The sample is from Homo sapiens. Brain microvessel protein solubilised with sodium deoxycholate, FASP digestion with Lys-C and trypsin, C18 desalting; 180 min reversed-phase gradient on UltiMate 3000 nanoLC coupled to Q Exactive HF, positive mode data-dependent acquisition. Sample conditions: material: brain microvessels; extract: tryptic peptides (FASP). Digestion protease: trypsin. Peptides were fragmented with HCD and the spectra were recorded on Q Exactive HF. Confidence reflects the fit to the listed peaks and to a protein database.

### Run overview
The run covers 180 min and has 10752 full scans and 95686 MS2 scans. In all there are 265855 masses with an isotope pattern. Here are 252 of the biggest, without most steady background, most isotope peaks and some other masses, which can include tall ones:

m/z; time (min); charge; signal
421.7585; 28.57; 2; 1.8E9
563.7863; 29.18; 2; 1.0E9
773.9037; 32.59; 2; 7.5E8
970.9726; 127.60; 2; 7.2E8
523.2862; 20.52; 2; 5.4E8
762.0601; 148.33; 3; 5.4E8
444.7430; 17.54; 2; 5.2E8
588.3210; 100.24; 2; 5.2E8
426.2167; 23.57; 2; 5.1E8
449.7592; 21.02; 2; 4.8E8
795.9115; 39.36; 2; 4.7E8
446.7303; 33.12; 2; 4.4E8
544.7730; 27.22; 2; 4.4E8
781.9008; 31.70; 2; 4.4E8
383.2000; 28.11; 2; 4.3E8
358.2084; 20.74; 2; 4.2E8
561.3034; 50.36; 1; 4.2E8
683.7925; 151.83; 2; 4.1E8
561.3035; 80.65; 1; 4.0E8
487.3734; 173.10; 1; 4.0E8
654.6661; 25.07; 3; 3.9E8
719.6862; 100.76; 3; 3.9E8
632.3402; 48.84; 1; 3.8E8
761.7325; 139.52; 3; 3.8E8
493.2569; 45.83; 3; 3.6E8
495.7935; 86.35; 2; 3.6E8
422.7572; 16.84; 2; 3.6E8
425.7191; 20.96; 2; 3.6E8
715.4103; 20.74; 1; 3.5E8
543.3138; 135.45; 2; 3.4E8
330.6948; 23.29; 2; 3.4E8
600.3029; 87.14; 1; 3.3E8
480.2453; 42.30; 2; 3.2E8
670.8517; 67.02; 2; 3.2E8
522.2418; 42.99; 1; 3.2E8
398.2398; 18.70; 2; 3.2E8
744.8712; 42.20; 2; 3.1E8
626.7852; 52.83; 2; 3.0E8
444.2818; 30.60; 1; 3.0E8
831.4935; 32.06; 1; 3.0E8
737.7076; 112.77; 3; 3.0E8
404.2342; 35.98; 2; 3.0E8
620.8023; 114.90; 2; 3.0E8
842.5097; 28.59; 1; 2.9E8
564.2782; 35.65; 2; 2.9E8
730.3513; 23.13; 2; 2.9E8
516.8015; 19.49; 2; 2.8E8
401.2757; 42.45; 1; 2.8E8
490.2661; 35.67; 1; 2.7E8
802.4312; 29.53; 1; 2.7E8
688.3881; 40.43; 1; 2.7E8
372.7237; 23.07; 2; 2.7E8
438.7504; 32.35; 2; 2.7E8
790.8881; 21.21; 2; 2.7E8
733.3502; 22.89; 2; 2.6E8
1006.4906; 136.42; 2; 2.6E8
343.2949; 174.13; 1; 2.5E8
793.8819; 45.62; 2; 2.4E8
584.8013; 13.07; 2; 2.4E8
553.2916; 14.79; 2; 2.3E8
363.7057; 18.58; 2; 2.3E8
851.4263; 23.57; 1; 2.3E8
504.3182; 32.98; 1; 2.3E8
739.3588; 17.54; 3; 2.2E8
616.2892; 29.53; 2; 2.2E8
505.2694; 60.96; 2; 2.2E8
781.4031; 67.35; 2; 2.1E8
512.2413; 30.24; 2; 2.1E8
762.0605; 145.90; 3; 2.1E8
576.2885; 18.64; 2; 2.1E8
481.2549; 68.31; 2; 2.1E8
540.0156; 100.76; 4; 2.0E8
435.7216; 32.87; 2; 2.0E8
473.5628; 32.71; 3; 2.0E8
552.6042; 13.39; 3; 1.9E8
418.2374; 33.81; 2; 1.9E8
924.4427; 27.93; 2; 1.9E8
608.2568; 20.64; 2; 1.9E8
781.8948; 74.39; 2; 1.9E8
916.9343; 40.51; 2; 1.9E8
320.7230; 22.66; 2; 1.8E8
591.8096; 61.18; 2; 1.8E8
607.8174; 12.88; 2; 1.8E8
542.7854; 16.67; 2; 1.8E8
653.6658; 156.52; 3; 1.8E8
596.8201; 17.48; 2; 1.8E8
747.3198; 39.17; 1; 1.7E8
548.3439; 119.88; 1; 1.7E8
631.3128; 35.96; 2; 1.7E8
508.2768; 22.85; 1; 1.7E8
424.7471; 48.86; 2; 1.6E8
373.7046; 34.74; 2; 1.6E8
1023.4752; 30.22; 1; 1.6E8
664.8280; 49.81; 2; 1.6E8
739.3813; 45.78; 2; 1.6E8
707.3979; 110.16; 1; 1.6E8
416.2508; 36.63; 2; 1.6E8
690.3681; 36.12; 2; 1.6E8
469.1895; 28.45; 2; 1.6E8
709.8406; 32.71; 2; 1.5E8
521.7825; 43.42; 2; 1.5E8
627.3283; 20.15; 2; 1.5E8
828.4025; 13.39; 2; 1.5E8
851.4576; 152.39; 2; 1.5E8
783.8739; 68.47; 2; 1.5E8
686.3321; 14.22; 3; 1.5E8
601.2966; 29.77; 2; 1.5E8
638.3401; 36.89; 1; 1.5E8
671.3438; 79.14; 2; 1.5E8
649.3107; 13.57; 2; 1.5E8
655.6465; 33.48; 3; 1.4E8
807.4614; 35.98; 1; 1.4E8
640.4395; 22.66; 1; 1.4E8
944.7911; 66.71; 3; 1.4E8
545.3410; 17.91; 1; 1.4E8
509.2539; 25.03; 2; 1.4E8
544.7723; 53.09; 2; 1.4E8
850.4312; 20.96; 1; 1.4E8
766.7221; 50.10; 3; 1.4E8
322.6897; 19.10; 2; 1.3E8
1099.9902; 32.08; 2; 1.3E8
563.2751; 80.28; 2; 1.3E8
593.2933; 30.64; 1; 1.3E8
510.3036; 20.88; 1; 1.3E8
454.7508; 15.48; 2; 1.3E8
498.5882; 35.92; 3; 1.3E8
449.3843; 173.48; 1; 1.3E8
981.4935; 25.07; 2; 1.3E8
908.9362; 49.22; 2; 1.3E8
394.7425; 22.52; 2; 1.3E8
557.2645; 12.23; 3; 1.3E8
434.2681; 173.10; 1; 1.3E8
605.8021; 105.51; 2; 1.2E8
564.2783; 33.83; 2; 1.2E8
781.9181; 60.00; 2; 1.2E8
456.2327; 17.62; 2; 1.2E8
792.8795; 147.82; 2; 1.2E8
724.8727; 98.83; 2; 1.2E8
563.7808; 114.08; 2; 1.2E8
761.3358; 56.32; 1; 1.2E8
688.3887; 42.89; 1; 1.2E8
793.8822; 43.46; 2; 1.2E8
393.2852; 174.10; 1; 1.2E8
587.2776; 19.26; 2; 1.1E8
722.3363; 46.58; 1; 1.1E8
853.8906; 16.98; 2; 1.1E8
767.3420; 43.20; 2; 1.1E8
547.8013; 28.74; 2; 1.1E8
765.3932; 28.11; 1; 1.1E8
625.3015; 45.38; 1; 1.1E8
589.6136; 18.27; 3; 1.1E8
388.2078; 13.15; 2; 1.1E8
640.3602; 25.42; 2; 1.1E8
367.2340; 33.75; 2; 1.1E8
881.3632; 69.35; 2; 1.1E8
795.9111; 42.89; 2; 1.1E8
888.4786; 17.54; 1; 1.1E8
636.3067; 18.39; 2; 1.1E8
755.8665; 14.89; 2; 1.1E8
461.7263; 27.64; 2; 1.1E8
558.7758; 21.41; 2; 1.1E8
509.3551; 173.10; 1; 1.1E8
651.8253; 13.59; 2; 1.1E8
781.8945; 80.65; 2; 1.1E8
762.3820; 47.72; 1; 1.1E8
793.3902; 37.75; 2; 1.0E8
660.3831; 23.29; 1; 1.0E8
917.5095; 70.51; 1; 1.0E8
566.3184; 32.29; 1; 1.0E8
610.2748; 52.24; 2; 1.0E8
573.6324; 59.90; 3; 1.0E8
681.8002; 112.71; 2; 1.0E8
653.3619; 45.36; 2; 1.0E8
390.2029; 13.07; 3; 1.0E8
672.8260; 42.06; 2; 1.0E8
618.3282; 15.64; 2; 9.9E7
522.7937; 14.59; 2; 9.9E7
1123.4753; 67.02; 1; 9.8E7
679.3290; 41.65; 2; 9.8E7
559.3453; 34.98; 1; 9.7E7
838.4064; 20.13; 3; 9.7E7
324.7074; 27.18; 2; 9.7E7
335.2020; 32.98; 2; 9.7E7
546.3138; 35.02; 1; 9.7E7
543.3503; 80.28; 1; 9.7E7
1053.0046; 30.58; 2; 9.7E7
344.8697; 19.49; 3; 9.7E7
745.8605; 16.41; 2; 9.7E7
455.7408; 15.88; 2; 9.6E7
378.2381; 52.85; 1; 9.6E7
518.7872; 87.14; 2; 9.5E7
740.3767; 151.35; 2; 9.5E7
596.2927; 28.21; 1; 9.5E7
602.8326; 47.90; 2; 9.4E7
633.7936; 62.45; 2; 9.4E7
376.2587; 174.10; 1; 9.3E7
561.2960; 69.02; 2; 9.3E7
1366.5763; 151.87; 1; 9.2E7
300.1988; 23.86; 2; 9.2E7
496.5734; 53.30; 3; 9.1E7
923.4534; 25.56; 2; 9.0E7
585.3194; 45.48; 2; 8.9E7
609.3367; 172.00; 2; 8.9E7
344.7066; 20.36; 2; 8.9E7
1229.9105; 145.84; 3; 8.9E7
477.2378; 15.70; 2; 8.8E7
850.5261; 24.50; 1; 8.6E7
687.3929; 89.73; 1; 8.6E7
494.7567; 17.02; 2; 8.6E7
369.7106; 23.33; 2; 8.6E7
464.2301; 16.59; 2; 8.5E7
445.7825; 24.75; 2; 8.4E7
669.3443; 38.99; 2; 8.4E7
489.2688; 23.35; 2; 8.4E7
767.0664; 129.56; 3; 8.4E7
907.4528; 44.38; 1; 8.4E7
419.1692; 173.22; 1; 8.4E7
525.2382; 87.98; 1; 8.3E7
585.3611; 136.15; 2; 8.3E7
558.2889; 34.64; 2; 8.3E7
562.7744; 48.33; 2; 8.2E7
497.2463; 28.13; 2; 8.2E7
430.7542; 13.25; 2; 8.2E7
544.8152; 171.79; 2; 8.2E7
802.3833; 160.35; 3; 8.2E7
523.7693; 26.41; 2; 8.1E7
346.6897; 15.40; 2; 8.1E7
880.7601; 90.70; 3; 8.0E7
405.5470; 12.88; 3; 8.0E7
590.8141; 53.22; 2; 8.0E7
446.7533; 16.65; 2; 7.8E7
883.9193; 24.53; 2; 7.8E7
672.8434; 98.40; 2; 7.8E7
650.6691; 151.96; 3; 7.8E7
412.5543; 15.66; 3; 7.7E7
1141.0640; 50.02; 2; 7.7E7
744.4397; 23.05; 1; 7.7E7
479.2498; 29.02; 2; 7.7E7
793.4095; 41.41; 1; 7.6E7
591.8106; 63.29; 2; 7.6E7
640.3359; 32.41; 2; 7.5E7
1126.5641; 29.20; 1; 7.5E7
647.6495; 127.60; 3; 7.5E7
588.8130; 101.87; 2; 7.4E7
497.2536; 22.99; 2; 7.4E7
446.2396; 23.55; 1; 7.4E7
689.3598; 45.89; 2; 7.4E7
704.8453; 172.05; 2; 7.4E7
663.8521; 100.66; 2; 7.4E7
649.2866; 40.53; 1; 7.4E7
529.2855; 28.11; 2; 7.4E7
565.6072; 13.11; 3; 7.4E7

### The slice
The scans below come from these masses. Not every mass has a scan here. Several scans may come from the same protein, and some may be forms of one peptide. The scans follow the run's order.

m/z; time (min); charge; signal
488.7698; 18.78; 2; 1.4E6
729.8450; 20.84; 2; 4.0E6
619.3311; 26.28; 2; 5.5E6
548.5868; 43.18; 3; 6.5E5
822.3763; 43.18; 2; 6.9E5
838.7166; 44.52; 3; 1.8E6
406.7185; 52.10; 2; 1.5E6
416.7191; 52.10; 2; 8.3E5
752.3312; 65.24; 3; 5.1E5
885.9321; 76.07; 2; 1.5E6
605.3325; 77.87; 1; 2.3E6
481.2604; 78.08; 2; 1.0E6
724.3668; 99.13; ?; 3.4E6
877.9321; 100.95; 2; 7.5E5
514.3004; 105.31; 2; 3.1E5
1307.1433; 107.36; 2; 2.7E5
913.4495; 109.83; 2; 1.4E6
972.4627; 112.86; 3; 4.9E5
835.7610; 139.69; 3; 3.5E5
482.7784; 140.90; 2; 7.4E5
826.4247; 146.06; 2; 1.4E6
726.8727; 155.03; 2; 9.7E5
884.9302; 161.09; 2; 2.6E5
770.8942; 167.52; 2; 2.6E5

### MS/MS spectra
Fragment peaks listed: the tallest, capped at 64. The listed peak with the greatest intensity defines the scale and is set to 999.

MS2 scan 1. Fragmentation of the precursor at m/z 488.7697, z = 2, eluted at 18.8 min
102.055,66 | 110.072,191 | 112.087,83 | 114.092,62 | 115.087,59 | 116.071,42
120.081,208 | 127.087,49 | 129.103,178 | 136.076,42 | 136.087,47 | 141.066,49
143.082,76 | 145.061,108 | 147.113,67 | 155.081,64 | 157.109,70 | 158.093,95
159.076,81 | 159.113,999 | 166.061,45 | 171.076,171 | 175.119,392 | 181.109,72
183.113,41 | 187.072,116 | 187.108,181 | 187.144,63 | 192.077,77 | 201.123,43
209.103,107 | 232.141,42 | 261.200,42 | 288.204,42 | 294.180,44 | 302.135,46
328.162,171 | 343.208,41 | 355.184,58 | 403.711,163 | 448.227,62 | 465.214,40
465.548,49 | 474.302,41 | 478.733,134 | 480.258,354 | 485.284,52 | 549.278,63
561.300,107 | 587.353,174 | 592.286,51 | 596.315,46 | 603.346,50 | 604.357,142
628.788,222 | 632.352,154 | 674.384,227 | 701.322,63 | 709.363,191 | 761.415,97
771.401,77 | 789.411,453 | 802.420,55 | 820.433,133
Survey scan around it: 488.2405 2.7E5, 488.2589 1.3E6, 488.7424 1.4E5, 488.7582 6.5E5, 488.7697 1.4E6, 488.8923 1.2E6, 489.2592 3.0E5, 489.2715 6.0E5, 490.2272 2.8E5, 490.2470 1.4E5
Rank 1: RGTLGFP(ox)GR [90%]
What each peak is: 112.087 [imm. R-NH3], 120.081 [imm. F], 157.109 [y1-H2O+], 158.093 [y1-NH3+], 175.119 [y1+], 232.141 [y2+], 328.162 [y3-NH3+], 480.258 [prec-NH3++], 485.284 [b5+], 549.278 [y5+], 604.357 [a6+], 632.352 [b6+], 802.420 [b8+], 820.433 [y8+]

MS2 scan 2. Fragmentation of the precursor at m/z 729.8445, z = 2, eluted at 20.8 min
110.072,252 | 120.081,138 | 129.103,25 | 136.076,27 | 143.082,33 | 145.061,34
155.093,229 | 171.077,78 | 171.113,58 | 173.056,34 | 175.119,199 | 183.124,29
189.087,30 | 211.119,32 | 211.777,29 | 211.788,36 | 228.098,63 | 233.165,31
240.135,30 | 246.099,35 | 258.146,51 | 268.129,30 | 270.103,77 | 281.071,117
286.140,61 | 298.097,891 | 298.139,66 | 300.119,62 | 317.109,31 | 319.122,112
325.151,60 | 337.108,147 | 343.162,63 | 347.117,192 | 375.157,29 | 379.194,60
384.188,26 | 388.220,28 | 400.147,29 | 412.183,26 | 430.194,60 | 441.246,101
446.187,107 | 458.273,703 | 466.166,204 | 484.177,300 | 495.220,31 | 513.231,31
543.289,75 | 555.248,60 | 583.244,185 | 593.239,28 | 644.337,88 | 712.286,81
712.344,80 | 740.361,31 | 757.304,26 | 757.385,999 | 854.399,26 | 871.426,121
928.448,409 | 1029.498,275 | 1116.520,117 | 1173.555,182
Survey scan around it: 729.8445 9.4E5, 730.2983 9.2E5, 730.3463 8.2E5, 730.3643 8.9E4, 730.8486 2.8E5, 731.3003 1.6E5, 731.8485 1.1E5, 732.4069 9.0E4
Rank 1: GDLGSTGNP(ox)GEP(ox)GLR [75%]
What each peak is: 143.082 [int P(ox)G-CO], 145.061 [a2+], 171.077 [int P(ox)G], 171.113 [int LG], 173.056 [b2+], 175.119 [y1+], 189.087 [int ST], 228.098 [int NP(ox)], 258.146 [a3+], 268.129 [b3-H2O+], 286.140 [b3+], 300.119 [int P(ox)GE], 325.151 [b4-H2O+], 343.162 [b4+], 379.194 [y7++], 412.183 [b5-H2O+], 430.194 [b5+], 441.246 [y4-NH3+], 458.273 [y4+], 513.231 [b6-H2O+], 644.337 [y6+], 740.361 [y7-NH3+], 757.385 [y7+], 854.399 [y8-NH3+], 871.426 [y8+], 928.448 [y9+], 1029.498 [y10+], 1116.520 [y11+], 1173.555 [y12+]

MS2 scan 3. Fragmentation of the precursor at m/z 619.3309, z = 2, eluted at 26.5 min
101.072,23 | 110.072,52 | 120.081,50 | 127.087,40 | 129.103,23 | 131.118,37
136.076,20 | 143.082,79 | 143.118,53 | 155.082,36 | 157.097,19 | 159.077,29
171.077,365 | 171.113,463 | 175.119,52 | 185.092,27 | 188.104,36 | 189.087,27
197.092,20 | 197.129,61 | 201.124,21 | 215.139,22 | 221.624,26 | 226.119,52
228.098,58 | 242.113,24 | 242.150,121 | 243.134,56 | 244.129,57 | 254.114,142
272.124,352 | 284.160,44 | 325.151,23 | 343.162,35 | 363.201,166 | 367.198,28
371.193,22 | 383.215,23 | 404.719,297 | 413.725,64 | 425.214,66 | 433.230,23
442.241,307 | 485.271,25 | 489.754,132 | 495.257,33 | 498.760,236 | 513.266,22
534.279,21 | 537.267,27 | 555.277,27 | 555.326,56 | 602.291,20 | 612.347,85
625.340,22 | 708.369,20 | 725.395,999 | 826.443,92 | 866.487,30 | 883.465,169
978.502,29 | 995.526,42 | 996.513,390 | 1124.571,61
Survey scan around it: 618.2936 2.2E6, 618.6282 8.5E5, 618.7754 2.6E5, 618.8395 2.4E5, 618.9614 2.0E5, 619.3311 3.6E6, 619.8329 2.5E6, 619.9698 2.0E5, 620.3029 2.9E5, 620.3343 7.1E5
Rank 1: LGAP(ox)GTP(ox)GLP(ox)GPR [70%]
What each peak is: 127.087 [int GP-CO], 143.082 [int P(ox)G-CO], 143.118 [a2+], 155.082 [int GP], 157.097 [int AP(ox)-CO], 159.077 [int GT], 171.077 [int P(ox)G], 171.113 [b2+], 175.119 [y1+], 185.092 [int AP(ox)], 242.113 [int GAP(ox)], 242.150 [b3+], 254.114 [int P(ox)GT-H2O], 272.124 [int P(ox)GT], 284.160 [int P(ox)GL], 343.162 [int AP(ox)GT], 363.201 [y7++], 404.719 [y8-H2O++], 413.725 [y8++], 425.214 [y4-NH3+], 433.230 [y9-H2O++], 442.241 [y4+], 485.271 [a6+], 489.754 [y10-H2O++], 495.257 [b6-H2O+], 498.760 [y10++], 513.266 [b6+], 534.279 [y11++], 555.277 [int P(ox)GTP(ox)GL], 555.326 [y5+], 612.347 [y6+], 708.369 [y7-NH3+], 725.395 [y7+], 826.443 [y8+], 883.465 [y9+], 978.502 [y10-H2O+], 996.513 [y10+], 1124.571 [y12+]

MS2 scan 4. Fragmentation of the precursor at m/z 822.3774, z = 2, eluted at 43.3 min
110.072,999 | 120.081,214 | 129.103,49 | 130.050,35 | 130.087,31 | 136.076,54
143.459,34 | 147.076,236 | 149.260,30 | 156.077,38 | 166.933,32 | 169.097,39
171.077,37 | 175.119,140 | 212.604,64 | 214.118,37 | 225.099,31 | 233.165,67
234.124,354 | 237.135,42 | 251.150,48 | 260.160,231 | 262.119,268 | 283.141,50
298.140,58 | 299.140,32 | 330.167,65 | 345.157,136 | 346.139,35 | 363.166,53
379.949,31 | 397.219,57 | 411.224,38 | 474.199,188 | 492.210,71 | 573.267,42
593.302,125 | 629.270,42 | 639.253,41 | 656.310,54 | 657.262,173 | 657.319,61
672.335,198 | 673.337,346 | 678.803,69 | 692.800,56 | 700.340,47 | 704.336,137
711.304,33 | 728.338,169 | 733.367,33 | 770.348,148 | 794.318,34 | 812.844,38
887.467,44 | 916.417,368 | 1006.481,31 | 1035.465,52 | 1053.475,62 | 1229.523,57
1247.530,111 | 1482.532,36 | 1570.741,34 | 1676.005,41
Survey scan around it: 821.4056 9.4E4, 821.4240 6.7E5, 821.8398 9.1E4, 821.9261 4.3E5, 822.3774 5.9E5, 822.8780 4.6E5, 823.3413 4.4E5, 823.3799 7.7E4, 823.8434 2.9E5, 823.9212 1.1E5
Rank 1: NFTEVHPDYGSHIQ [99%]
What each peak is: 110.072 [imm. H], 120.081 [imm. F], 130.050 [y1-NH3+], 136.076 [imm. Y], 147.076 [y1+], 225.099 [int SH], 234.124 [a2+], 237.135 [int VH], 251.150 [int HI], 260.160 [y2+], 262.119 [b2+], 330.167 [int TEV], 345.157 [b3-H2O+], 346.139 [b3-NH3+], 363.166 [b3+], 397.219 [y3+], 474.199 [b4-H2O+], 492.210 [b4+], 573.267 [b5-H2O+], 657.262 [int PDYGSH], 692.800 [b12++], 700.340 [a6+], 704.336 [y6+], 711.304 [b6-NH3+], 728.338 [b6+], 916.417 [y8+], 1035.465 [y9-H2O+], 1053.475 [y9+], 1229.523 [b11-H2O+], 1247.530 [b11+]

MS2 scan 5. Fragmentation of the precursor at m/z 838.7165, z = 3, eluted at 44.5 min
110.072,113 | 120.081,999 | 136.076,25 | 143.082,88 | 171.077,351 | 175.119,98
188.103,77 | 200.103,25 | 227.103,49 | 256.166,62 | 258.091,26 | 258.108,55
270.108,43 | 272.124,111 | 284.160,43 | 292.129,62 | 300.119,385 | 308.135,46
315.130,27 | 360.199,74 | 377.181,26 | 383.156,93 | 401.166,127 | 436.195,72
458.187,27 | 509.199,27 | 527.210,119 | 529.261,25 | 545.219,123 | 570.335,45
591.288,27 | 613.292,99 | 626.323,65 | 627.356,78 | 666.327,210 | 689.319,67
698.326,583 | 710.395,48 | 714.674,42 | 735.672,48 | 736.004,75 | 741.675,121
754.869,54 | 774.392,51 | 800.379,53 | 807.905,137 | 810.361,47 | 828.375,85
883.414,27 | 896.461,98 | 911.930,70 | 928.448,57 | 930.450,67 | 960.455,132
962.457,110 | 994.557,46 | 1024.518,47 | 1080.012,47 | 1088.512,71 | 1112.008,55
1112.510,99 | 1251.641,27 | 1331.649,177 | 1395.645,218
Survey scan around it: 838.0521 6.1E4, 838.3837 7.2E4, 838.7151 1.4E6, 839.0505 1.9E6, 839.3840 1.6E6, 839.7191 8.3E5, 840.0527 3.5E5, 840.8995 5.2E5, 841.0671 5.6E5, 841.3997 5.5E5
Rank 1: SGFP(ox)GETGSP(ox)GIP(ox)GHQGEM(ox)GPLGQR [70%]
What each peak is: 110.072 [imm. H], 120.081 [imm. F], 143.082 [int P(ox)G-CO], 171.077 [int P(ox)G], 175.119 [y1+], 258.108 [int GSP(ox)], 284.160 [int P(ox)GI], 292.129 [b3+], 300.119 [int P(ox)GE], 308.135 [int P(ox)GH], 315.130 [int QGE], 360.199 [y3+], 401.166 [int P(ox)GET], 436.195 [int P(ox)GHQ], 458.187 [int P(ox)GETG], 545.219 [int P(ox)GETGS], 570.335 [y5+], 591.288 [int P(ox)GIP(ox)GH], 613.292 [y11++], 627.356 [y6+], 666.327 [y13-CH4SO++], 689.319 [y13-H2O++], 698.326 [y13++], 710.395 [y7-CH4SO+], 741.675 [y22+++], 754.869 [y14++], 774.392 [y7+], 883.414 [y17++], 896.461 [y9-CH4SO+], 911.930 [y18++], 930.450 [y19-CH4SO++], 960.455 [y9+], 962.457 [y19++], 1024.518 [y10-CH4SO+], 1080.012 [y22-CH4SO++], 1088.512 [y10+], 1112.008 [y22++], 1112.510 [y22++ M+1], 1331.649 [y13-CH4SO+], 1395.645 [y13+]

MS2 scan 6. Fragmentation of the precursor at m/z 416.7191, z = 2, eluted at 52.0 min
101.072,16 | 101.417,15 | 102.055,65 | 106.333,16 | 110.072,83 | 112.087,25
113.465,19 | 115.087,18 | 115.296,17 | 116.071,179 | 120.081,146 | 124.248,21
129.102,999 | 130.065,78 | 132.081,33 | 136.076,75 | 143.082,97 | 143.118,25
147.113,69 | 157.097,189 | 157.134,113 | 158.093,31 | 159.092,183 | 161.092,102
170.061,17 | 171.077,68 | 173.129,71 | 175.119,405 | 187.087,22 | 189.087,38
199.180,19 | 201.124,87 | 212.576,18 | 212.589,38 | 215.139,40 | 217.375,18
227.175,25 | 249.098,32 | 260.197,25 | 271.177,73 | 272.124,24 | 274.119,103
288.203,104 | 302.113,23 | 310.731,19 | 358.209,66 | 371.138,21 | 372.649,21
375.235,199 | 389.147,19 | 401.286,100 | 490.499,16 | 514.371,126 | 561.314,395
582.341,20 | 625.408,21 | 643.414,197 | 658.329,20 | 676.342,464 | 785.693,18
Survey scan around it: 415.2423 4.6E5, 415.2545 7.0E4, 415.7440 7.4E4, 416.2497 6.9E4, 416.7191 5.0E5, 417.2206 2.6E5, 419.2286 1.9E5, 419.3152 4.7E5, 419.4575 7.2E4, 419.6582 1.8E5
Rank 1: GVDWSLR [98%]
What each peak is: 112.087 [imm. R-NH3], 129.102 [a2+], 157.097 [b2+], 158.093 [y1-NH3+], 159.092 [imm. W], 173.129 [int SL-CO], 175.119 [y1+], 201.124 [int SL], 271.177 [y2-NH3+], 272.124 [b3+], 274.119 [int WS], 288.203 [y2+], 302.113 [int DW], 358.209 [y3-NH3+], 371.138 [int DWS-H2O], 375.235 [y3+], 389.147 [int DWS], 561.314 [y4+], 676.342 [y5+]

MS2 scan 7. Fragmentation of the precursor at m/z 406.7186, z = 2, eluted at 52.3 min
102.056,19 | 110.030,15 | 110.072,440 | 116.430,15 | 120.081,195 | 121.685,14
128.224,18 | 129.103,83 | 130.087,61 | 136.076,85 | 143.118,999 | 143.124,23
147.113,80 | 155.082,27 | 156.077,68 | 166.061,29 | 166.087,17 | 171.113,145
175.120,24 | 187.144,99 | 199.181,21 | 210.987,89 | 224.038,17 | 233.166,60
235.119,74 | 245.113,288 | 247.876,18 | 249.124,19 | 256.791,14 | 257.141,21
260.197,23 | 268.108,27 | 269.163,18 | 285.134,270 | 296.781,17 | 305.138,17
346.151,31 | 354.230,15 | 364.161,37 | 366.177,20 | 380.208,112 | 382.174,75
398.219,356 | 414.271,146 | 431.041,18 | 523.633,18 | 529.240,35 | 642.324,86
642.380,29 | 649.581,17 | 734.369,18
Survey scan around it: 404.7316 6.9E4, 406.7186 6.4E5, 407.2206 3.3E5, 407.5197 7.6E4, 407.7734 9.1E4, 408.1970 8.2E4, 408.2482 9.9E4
Rank 1: GLLFHPE [95%]
What each peak is: 102.056 [imm. E], 110.072 [imm. H], 120.081 [imm. F], 143.118 [a2+], 171.113 [b2+], 235.119 [int HP], 245.113 [y2+], 257.141 [int FH-CO], 285.134 [int FH], 364.161 [y3-H2O+], 382.174 [y3+], 398.219 [int LFH], 529.240 [y4+], 642.324 [y5+]

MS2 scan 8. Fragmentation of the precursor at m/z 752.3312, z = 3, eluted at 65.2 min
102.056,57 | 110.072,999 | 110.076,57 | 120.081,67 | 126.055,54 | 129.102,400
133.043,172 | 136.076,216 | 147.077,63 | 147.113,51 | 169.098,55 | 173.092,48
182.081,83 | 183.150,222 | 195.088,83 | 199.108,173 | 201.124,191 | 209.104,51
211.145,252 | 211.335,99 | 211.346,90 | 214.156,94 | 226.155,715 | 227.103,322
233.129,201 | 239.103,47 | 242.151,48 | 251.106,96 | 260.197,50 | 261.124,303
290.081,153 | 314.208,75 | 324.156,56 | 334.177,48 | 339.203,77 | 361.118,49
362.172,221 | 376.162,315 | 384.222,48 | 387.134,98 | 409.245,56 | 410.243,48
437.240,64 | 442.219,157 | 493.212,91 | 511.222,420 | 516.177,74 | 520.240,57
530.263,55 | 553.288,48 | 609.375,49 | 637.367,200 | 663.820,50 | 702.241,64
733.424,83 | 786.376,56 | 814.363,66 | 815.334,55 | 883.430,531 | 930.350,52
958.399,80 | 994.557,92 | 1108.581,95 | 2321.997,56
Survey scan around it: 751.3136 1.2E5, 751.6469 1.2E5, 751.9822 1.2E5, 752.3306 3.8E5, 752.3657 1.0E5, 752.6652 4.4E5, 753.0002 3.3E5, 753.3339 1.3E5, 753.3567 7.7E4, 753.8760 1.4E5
Rank 1: LPEC(cam)EADDGC(cam)PKPPEIAHGY [99%]
What each peak is: 102.056 [imm. E], 110.072 [imm. H], 133.043 [imm. C(cam)], 136.076 [imm. Y], 182.081 [y1+], 183.150 [a2+], 211.145 [b2+], 239.103 [y2+], 324.156 [int PPE], 361.118 [int C(cam)EA], 376.162 [y3+], 387.134 [int PEC(cam)], 437.240 [int PPEI], 442.219 [y8++], 516.177 [int PEC(cam)E], 702.241 [int PEC(cam)EAD], 786.376 [y7+], 883.430 [y8+], 930.350 [b8+], 958.399 [y17++], 1108.581 [y10+]

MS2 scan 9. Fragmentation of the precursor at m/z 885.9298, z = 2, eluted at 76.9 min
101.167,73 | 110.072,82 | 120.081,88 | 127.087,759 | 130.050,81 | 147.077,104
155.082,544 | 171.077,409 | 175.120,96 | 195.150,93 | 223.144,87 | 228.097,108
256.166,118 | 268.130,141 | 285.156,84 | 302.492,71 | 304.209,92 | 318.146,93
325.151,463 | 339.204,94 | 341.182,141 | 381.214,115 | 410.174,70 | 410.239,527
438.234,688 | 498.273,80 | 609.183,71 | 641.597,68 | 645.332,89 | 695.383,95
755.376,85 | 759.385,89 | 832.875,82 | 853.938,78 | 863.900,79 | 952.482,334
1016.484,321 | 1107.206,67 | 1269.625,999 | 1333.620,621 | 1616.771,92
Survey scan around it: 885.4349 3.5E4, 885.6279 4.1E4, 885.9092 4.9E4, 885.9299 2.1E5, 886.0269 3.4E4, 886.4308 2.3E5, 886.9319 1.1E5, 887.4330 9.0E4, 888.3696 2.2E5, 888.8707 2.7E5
Rank 1: GPP(ox)GLP(ox)GFP(ox)GSP(ox)GPM(ox)GIR [25%]; else GPP(ox)GLP(ox)GFP(ox)GSP(ox)GP(ox)MGIR [10%]
The peaks do not settle the modification site.
What each peak is, taking the likeliest candidate: 120.081 [imm. F], 127.087 [a2+], 155.082 [b2+], 171.077 [int P(ox)G], 175.120 [y1+], 268.130 [b3+], 318.146 [int P(ox)GF], 325.151 [b4+], 341.182 [int GLP(ox)G], 381.214 [int PP(ox)GL], 410.239 [a5+], 438.234 [b5+], 695.383 [y7-CH4SO+], 755.376 [b8+], 759.385 [y7+], 952.482 [y10-CH4SO+], 1016.484 [y10+], 1269.625 [y13-CH4SO+], 1333.620 [y13+], 1616.771 [y16+]

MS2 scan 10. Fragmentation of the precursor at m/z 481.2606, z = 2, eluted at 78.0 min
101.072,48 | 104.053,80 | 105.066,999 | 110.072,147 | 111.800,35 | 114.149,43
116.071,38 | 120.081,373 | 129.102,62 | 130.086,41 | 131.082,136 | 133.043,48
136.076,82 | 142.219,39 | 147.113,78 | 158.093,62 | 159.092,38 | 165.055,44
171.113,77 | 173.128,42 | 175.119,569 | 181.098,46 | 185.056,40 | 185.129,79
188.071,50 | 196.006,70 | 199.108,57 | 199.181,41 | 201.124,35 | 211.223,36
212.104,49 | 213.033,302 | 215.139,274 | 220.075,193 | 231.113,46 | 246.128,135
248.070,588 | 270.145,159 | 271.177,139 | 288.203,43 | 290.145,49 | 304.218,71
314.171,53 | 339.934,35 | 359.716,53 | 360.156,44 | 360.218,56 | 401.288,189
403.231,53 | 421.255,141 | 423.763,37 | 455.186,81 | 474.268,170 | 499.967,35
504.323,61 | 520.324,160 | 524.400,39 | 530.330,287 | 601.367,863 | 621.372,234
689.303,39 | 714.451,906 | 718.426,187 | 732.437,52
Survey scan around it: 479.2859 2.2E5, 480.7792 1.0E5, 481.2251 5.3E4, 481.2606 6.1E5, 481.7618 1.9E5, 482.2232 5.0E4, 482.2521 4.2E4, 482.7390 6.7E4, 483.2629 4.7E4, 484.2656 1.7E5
Rank 1: SC(cam)LAELLR [99%]
What each peak is: 133.043 [imm. C(cam)], 158.093 [y1-NH3+], 175.119 [y1+], 185.129 [int LA], 220.075 [a2+], 248.070 [b2+], 271.177 [y2-NH3+], 288.203 [y2+], 314.171 [int LAE], 401.288 [y3+], 530.330 [y4+], 601.367 [y5+], 714.451 [y6+]

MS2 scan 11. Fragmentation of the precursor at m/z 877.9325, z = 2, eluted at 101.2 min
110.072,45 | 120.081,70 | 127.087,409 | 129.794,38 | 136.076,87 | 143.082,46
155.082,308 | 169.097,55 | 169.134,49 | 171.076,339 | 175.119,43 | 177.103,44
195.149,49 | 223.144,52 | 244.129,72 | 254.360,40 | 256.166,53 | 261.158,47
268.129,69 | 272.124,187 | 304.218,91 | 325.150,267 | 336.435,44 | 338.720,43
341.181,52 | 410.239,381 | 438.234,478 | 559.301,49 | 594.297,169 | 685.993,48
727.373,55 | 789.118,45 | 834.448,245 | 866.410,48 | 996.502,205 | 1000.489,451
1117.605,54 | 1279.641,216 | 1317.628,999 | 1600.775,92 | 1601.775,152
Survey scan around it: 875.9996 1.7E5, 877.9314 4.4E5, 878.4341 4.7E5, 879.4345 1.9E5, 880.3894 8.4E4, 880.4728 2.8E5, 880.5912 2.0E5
Rank 1: GPP(ox)GLP(ox)GFP(ox)GSP(ox)GPMGIR [30%]
What each peak is: 120.081 [imm. F], 127.087 [a2+], 143.082 [int P(ox)G-CO], 155.082 [b2+], 171.076 [int P(ox)G], 175.119 [y1+], 268.129 [b3+], 325.150 [b4+], 341.181 [int GLP(ox)G], 410.239 [a5+], 438.234 [b5+], 1000.489 [y10+], 1317.628 [y13+], 1600.775 [y16+], 1601.775 [y16+ M+1]

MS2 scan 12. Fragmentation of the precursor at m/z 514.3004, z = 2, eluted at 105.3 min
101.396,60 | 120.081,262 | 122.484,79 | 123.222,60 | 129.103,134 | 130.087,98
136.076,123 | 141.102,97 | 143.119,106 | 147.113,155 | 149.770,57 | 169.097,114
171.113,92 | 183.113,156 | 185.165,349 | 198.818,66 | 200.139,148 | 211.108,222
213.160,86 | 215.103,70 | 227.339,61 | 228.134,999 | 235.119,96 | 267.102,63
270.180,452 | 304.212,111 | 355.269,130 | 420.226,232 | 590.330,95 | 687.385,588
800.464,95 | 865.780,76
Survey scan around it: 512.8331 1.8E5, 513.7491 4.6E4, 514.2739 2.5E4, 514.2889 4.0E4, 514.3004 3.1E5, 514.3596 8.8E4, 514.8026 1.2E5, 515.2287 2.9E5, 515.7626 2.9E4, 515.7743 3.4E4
Rank 1: LNLPAVSWK [99%]
What each peak is: 129.103 [y1-H2O+], 130.087 [y1-NH3+], 141.102 [int PA-CO], 143.119 [int AV-CO], 147.113 [y1+], 169.097 [int PA], 171.113 [int AV], 200.139 [a2+], 211.108 [b2-NH3+], 228.134 [b2+], 420.226 [y3+], 590.330 [y5+], 687.385 [y6+], 800.464 [y7+]

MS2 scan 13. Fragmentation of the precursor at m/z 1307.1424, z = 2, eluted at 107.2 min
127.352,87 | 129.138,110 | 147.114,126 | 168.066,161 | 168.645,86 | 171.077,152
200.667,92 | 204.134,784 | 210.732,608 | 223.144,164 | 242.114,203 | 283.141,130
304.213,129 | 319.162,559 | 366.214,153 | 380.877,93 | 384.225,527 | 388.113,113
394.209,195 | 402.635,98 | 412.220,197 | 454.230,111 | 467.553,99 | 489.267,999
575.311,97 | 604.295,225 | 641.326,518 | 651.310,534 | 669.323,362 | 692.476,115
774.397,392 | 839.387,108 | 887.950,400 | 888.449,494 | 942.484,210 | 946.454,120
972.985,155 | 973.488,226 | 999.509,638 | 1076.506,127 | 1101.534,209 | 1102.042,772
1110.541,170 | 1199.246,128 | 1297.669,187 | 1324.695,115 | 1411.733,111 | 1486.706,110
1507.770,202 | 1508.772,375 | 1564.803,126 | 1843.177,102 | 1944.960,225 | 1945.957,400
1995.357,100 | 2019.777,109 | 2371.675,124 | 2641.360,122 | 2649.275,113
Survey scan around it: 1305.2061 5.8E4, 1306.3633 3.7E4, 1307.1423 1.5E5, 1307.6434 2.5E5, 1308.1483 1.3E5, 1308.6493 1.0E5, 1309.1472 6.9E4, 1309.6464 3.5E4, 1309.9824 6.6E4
Rank 1: GPSGLP(ox)GSP(ox)GPP(ox)GPP(ox)GIQGPAGLDGLDGK [65%]
What each peak is: 147.114 [y1+], 171.077 [int P(ox)G], 204.134 [y2+], 242.114 [b3+], 283.141 [int QGP], 319.162 [y3+], 384.225 [a5+], 394.209 [b5-H2O+], 412.220 [b5+], 454.230 [int PAGLD], 489.267 [y5+], 604.295 [y6+], 641.326 [a8+], 651.310 [b8-H2O+], 669.323 [b8+], 774.397 [y8+], 839.387 [b10+], 887.950 [y19++], 888.449 [y19++ M+1], 942.484 [y10+], 972.985 [y21++], 973.488 [y21++ M+1], 999.509 [y11+], 1101.534 [y24++], 1110.541 [y12-NH3+], 1297.669 [y14+], 1486.706 [b17+], 1507.770 [y16+], 1564.803 [y17+], 1944.960 [y21+], 1945.957 [y21+ M+1]

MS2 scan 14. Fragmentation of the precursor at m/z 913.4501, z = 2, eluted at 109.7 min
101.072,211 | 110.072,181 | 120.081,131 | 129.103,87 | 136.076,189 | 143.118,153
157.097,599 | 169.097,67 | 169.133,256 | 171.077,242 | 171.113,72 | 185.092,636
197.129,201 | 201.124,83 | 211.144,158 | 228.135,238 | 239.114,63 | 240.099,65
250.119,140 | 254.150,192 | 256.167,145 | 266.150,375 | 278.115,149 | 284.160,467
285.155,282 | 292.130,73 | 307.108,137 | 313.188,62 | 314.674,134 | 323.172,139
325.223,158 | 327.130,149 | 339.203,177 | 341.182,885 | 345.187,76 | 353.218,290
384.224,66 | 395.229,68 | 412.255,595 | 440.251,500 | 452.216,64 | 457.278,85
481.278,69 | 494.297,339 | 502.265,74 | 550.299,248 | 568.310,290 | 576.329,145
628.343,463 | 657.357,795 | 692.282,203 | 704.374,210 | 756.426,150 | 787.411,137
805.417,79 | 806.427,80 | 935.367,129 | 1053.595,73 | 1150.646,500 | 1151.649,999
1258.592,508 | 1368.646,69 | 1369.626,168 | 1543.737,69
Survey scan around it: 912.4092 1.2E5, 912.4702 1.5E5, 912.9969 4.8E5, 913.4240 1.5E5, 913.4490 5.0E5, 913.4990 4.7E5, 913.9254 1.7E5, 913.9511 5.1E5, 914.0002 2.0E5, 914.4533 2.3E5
Rank 1: SPVGVQPILNEHTFC(cam)AG [99%]
What each peak is: 101.072 [imm. Q], 110.072 [imm. H], 120.081 [imm. F], 157.097 [a2+], 185.092 [b2+], 254.150 [int PVG], 256.167 [a3+], 266.150 [b3-H2O+], 284.160 [b3+], 285.155 [int GVQ], 307.108 [y3+], 313.188 [a4+], 323.172 [b4-H2O+], 339.203 [int QPI], 341.182 [b4+], 353.218 [int PVGV], 384.224 [int VGVQ], 412.255 [a5+], 440.251 [b5+], 481.278 [int PVGVQ], 550.299 [b6-H2O+], 568.310 [b6+], 692.282 [y6+], 704.374 [int PILNEH], 935.367 [y8+], 1258.592 [y11+], 1368.646 [y12-H2O+], 1369.626 [y12-NH3+]

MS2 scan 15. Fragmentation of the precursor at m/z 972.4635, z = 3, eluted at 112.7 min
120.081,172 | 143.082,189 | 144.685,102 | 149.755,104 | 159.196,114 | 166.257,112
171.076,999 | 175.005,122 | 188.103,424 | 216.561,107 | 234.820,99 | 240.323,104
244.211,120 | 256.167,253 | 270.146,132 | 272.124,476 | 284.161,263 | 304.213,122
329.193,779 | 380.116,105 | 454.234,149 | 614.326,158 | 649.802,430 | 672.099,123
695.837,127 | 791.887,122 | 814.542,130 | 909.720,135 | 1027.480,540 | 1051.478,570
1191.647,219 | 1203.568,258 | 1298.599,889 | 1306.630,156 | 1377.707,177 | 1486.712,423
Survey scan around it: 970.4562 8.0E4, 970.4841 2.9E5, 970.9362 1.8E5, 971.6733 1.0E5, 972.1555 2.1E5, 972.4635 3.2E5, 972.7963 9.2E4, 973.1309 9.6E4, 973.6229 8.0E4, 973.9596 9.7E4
Rank 1: GNSGEHGEIGLP(ox)GLP(ox)GLP(ox)GTP(ox)GNEGLDGPR [35%]
What each peak is: 143.082 [int P(ox)G-CO], 171.076 [int P(ox)G], 272.124 [int P(ox)GT], 284.161 [int GLP(ox)], 329.193 [y3+], 614.326 [y6+], 649.802 [y13++], 1027.480 [y10+], 1051.478 [b11+], 1298.599 [y13+]

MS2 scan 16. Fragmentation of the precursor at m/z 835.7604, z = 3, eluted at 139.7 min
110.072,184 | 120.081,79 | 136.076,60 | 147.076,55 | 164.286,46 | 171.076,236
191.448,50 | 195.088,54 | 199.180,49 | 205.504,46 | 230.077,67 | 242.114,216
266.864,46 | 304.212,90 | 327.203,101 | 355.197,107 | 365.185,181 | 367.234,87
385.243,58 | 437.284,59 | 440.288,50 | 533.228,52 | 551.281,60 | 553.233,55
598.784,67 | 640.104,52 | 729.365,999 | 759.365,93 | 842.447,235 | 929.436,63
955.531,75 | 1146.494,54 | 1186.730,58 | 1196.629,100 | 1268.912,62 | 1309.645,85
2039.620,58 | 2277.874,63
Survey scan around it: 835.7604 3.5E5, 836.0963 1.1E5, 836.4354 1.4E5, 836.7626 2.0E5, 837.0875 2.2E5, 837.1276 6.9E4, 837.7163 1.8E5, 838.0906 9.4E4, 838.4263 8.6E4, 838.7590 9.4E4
Rank 1: GPTGIEGFP(ox)GPP(ox)GLP(ox)GAIIPGQTGNR [35%]
What each peak is: 120.081 [imm. F], 171.076 [int P(ox)G], 242.114 [int P(ox)GA], 355.197 [int LP(ox)GA], 365.185 [y7++], 551.281 [int P(ox)GPP(ox)GL], 729.365 [y7+], 759.365 [b8+], 842.447 [y8+], 929.436 [b10+], 955.531 [y9+], 1196.629 [y12+], 1309.645 [b14+]

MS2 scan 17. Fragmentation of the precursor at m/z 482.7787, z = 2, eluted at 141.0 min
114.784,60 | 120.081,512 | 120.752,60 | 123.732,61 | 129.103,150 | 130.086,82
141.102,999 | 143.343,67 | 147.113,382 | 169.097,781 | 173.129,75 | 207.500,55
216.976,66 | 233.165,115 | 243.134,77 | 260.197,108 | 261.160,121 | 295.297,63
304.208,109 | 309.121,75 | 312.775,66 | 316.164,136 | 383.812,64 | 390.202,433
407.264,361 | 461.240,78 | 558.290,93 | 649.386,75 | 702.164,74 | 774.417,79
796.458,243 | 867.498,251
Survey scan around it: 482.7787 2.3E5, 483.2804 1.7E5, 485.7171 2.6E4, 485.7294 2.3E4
Rank 1: PAFLEFLK [99%]
What each peak is: 120.081 [imm. F], 129.103 [y1-H2O+], 130.086 [y1-NH3+], 141.102 [a2+], 147.113 [y1+], 169.097 [b2+], 233.165 [int FL-CO], 243.134 [int LE], 260.197 [y2+], 261.160 [int FL], 316.164 [b3+], 390.202 [int FLE], 407.264 [y3+], 461.240 [int AFLE], 558.290 [b5+], 649.386 [y5+], 796.458 [y6+], 867.498 [y7+]

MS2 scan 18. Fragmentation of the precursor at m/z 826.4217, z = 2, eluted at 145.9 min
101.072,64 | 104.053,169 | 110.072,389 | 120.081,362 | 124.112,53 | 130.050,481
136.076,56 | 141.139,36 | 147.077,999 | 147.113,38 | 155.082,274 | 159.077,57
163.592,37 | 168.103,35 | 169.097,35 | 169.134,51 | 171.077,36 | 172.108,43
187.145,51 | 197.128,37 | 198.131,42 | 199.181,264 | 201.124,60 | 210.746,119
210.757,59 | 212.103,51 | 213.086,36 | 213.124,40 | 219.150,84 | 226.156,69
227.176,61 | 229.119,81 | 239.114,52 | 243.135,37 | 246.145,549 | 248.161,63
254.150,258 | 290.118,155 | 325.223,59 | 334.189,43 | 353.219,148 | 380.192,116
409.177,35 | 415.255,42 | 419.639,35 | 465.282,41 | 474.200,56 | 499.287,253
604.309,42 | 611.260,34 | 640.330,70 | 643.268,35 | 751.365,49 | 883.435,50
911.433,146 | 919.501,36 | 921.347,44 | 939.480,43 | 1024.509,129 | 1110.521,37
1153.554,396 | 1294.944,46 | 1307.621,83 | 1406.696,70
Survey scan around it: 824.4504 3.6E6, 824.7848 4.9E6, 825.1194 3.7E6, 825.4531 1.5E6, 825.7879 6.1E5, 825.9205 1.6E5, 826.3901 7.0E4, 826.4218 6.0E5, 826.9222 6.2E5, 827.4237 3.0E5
Rank 1: TGMLEELHLEPGVVQ [99%]
What each peak is: 101.072 [imm. Q], 104.053 [imm. M], 110.072 [imm. H], 130.050 [y1-NH3+], 147.077 [y1+], 155.082 [int PG], 159.077 [b2+], 229.119 [y2-NH3+], 243.135 [int LE], 246.145 [y2+], 254.150 [int PGV], 290.118 [b3+], 353.219 [int PGVV], 380.192 [int ELH], 499.287 [y5+], 643.268 [b6-H2O+], 883.435 [a8+], 911.433 [b8+], 1024.509 [b9+], 1153.554 [b10+], 1307.621 [b12+], 1406.696 [b13+]

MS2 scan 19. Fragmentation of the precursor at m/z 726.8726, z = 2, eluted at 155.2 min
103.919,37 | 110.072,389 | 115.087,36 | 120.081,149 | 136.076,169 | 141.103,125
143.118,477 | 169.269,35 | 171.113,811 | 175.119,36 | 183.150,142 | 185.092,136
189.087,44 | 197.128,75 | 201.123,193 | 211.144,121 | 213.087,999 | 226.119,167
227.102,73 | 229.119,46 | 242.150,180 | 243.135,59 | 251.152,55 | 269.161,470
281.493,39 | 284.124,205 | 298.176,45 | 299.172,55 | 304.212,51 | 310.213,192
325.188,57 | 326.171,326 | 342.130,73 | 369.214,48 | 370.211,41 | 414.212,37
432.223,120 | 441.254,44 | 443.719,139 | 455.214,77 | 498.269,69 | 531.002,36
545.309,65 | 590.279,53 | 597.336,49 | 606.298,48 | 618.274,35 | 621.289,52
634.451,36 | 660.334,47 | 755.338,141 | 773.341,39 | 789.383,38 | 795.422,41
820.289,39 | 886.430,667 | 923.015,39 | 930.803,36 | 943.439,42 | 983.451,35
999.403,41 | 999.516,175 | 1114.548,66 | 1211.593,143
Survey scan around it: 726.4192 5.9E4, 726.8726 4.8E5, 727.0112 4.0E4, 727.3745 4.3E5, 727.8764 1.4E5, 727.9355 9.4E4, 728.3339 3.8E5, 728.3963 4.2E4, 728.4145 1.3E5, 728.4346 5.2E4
Rank 1: GLAPDLPEDLYHL [99%]
What each peak is: 110.072 [imm. H], 136.076 [imm. Y], 143.118 [a2+], 171.113 [b2+], 183.150 [int LP-CO], 185.092 [int PD-CO], 201.123 [int DL-CO], 211.144 [int LP], 213.087 [int PD], 227.102 [int PE], 229.119 [int DL], 242.150 [b3+], 251.152 [y2-H2O+], 269.161 [y2+], 284.124 [int APD], 326.171 [int PDL], 342.130 [int PED], 414.212 [y3-H2O+], 432.223 [y3+], 443.719 [y7++], 455.214 [int DLPE], 545.309 [y4+], 606.298 [y10++], 618.274 [int PEDLY], 660.334 [y5+], 755.338 [int PEDLYH], 789.383 [y6+], 886.430 [y7+], 999.516 [y8+], 1114.548 [y9+], 1211.593 [y10+]

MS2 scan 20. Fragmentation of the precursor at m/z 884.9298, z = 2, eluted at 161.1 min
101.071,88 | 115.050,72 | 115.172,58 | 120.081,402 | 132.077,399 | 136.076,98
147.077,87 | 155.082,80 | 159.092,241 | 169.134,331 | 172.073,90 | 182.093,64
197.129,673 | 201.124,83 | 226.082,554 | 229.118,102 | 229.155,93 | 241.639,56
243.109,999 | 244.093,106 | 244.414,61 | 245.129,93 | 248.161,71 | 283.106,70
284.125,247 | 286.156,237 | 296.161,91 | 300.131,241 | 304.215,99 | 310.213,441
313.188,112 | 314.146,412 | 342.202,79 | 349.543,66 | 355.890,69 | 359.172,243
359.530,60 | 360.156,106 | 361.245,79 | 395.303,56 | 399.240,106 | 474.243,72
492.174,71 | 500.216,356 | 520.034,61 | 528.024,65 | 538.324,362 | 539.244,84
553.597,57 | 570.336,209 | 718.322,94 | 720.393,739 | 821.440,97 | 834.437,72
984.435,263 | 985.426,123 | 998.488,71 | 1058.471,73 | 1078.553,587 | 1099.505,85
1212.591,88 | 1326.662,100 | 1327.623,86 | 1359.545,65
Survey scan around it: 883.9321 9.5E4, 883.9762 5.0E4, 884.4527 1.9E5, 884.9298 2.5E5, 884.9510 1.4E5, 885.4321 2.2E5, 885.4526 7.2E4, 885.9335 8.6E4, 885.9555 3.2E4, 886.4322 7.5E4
Rank 1: NQAETFPFNPFDLTK [99%]
What each peak is: 101.071 [imm. Q], 120.081 [imm. F], 226.082 [b2-NH3+], 243.109 [b2+], 248.161 [y2+], 314.146 [b3+], 359.172 [int PFN], 360.156 [int PFD], 361.245 [y3+], 718.322 [int PFNPFD], 720.393 [y6+], 834.437 [y7+], 1078.553 [y9+], 1326.662 [y11+]

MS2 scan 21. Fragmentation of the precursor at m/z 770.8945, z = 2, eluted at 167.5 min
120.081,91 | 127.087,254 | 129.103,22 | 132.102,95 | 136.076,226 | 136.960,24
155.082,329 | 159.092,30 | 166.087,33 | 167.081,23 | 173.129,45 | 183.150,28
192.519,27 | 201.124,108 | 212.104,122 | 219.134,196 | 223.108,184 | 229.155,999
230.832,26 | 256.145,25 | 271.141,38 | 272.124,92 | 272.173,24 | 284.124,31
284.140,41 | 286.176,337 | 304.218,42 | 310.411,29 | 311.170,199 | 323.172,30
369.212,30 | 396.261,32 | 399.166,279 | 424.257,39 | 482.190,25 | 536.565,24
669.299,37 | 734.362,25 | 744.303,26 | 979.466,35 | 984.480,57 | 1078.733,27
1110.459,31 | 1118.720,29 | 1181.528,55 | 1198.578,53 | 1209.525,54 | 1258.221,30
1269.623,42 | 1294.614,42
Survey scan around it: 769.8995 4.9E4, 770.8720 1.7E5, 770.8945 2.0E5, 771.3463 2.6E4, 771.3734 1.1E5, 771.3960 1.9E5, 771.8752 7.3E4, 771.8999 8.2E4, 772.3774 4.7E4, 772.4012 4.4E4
Rank 1: VGNPWDPNVLYGPL [85%]
What each peak is: 129.103 [a2+], 132.102 [y1+], 136.076 [imm. Y], 159.092 [imm. W], 229.155 [y2+], 271.141 [b3+], 286.176 [y3+], 311.170 [int PNV], 399.166 [int PWD], 424.257 [int PNVL], 669.299 [b6+], 979.466 [b9+], 1294.614 [b12-H2O+]

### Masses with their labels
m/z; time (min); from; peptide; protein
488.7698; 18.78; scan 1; RGTLGFP(ox)GR; COL4A3
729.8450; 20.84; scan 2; GDLGSTGNP(ox)GEP(ox)GLR (uncertain); COL4A3, if the peptide is right
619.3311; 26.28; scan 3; LGAP(ox)GTP(ox)GLP(ox)GPR (uncertain); COL4A3, if the peptide is right
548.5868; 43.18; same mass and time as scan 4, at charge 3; NFTEVHPDYGSHIQ; CAT
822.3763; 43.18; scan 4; NFTEVHPDYGSHIQ; CAT
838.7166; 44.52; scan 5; SGFP(ox)GETGSP(ox)GIP(ox)GHQGEM(ox)GPLGQR (uncertain); COL4A3, if the peptide is right
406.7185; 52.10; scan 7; GLLFHPE; TNPO2
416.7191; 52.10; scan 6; GVDWSLR; RTCB
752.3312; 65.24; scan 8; LPEC(cam)EADDGC(cam)PKPPEIAHGY; HP
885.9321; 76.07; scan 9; GPP(ox)GLP(ox)GFP(ox)GSP(ox)GPM(ox)GIR (only a guess); COL4A3, if the peptide is right
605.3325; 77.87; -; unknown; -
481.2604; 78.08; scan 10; SC(cam)LAELLR; AFAP1L2
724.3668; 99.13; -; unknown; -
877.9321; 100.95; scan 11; GPP(ox)GLP(ox)GFP(ox)GSP(ox)GPMGIR (only a guess); COL4A3, if the peptide is right
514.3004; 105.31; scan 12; LNLPAVSWK; CTNNA1
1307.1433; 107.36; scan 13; GPSGLP(ox)GSP(ox)GPP(ox)GPP(ox)GIQGPAGLDGLDGK (uncertain); COL16A1, if the peptide is right
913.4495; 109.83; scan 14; SPVGVQPILNEHTFC(cam)AG; HP
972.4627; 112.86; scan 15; GNSGEHGEIGLP(ox)GLP(ox)GLP(ox)GTP(ox)GNEGLDGPR (only a guess); COL4A3, if the peptide is right
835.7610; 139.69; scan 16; GPTGIEGFP(ox)GPP(ox)GLP(ox)GAIIPGQTGNR (only a guess); COL4A3, if the peptide is right
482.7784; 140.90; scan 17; PAFLEFLK; ARHGEF10 (or a close relative)
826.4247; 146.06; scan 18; TGMLEELHLEPGVVQ; ARHGEF2
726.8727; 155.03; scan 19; GLAPDLPEDLYHL; RPS13
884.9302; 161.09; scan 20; NQAETFPFNPFDLTK; CAT
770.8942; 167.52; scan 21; VGNPWDPNVLYGPL; ALDH7A1

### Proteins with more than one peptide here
- Scans 4 and 20: 2 peptides of Catalase (CAT, P04040). These scans cover residues 287-301 and 481-494 of its 527 residues.
- Scans 8 and 14: 2 peptides of Haptoglobin (HP, P00738). These scans cover residues 83-102 and 326-342 of its 406 residues.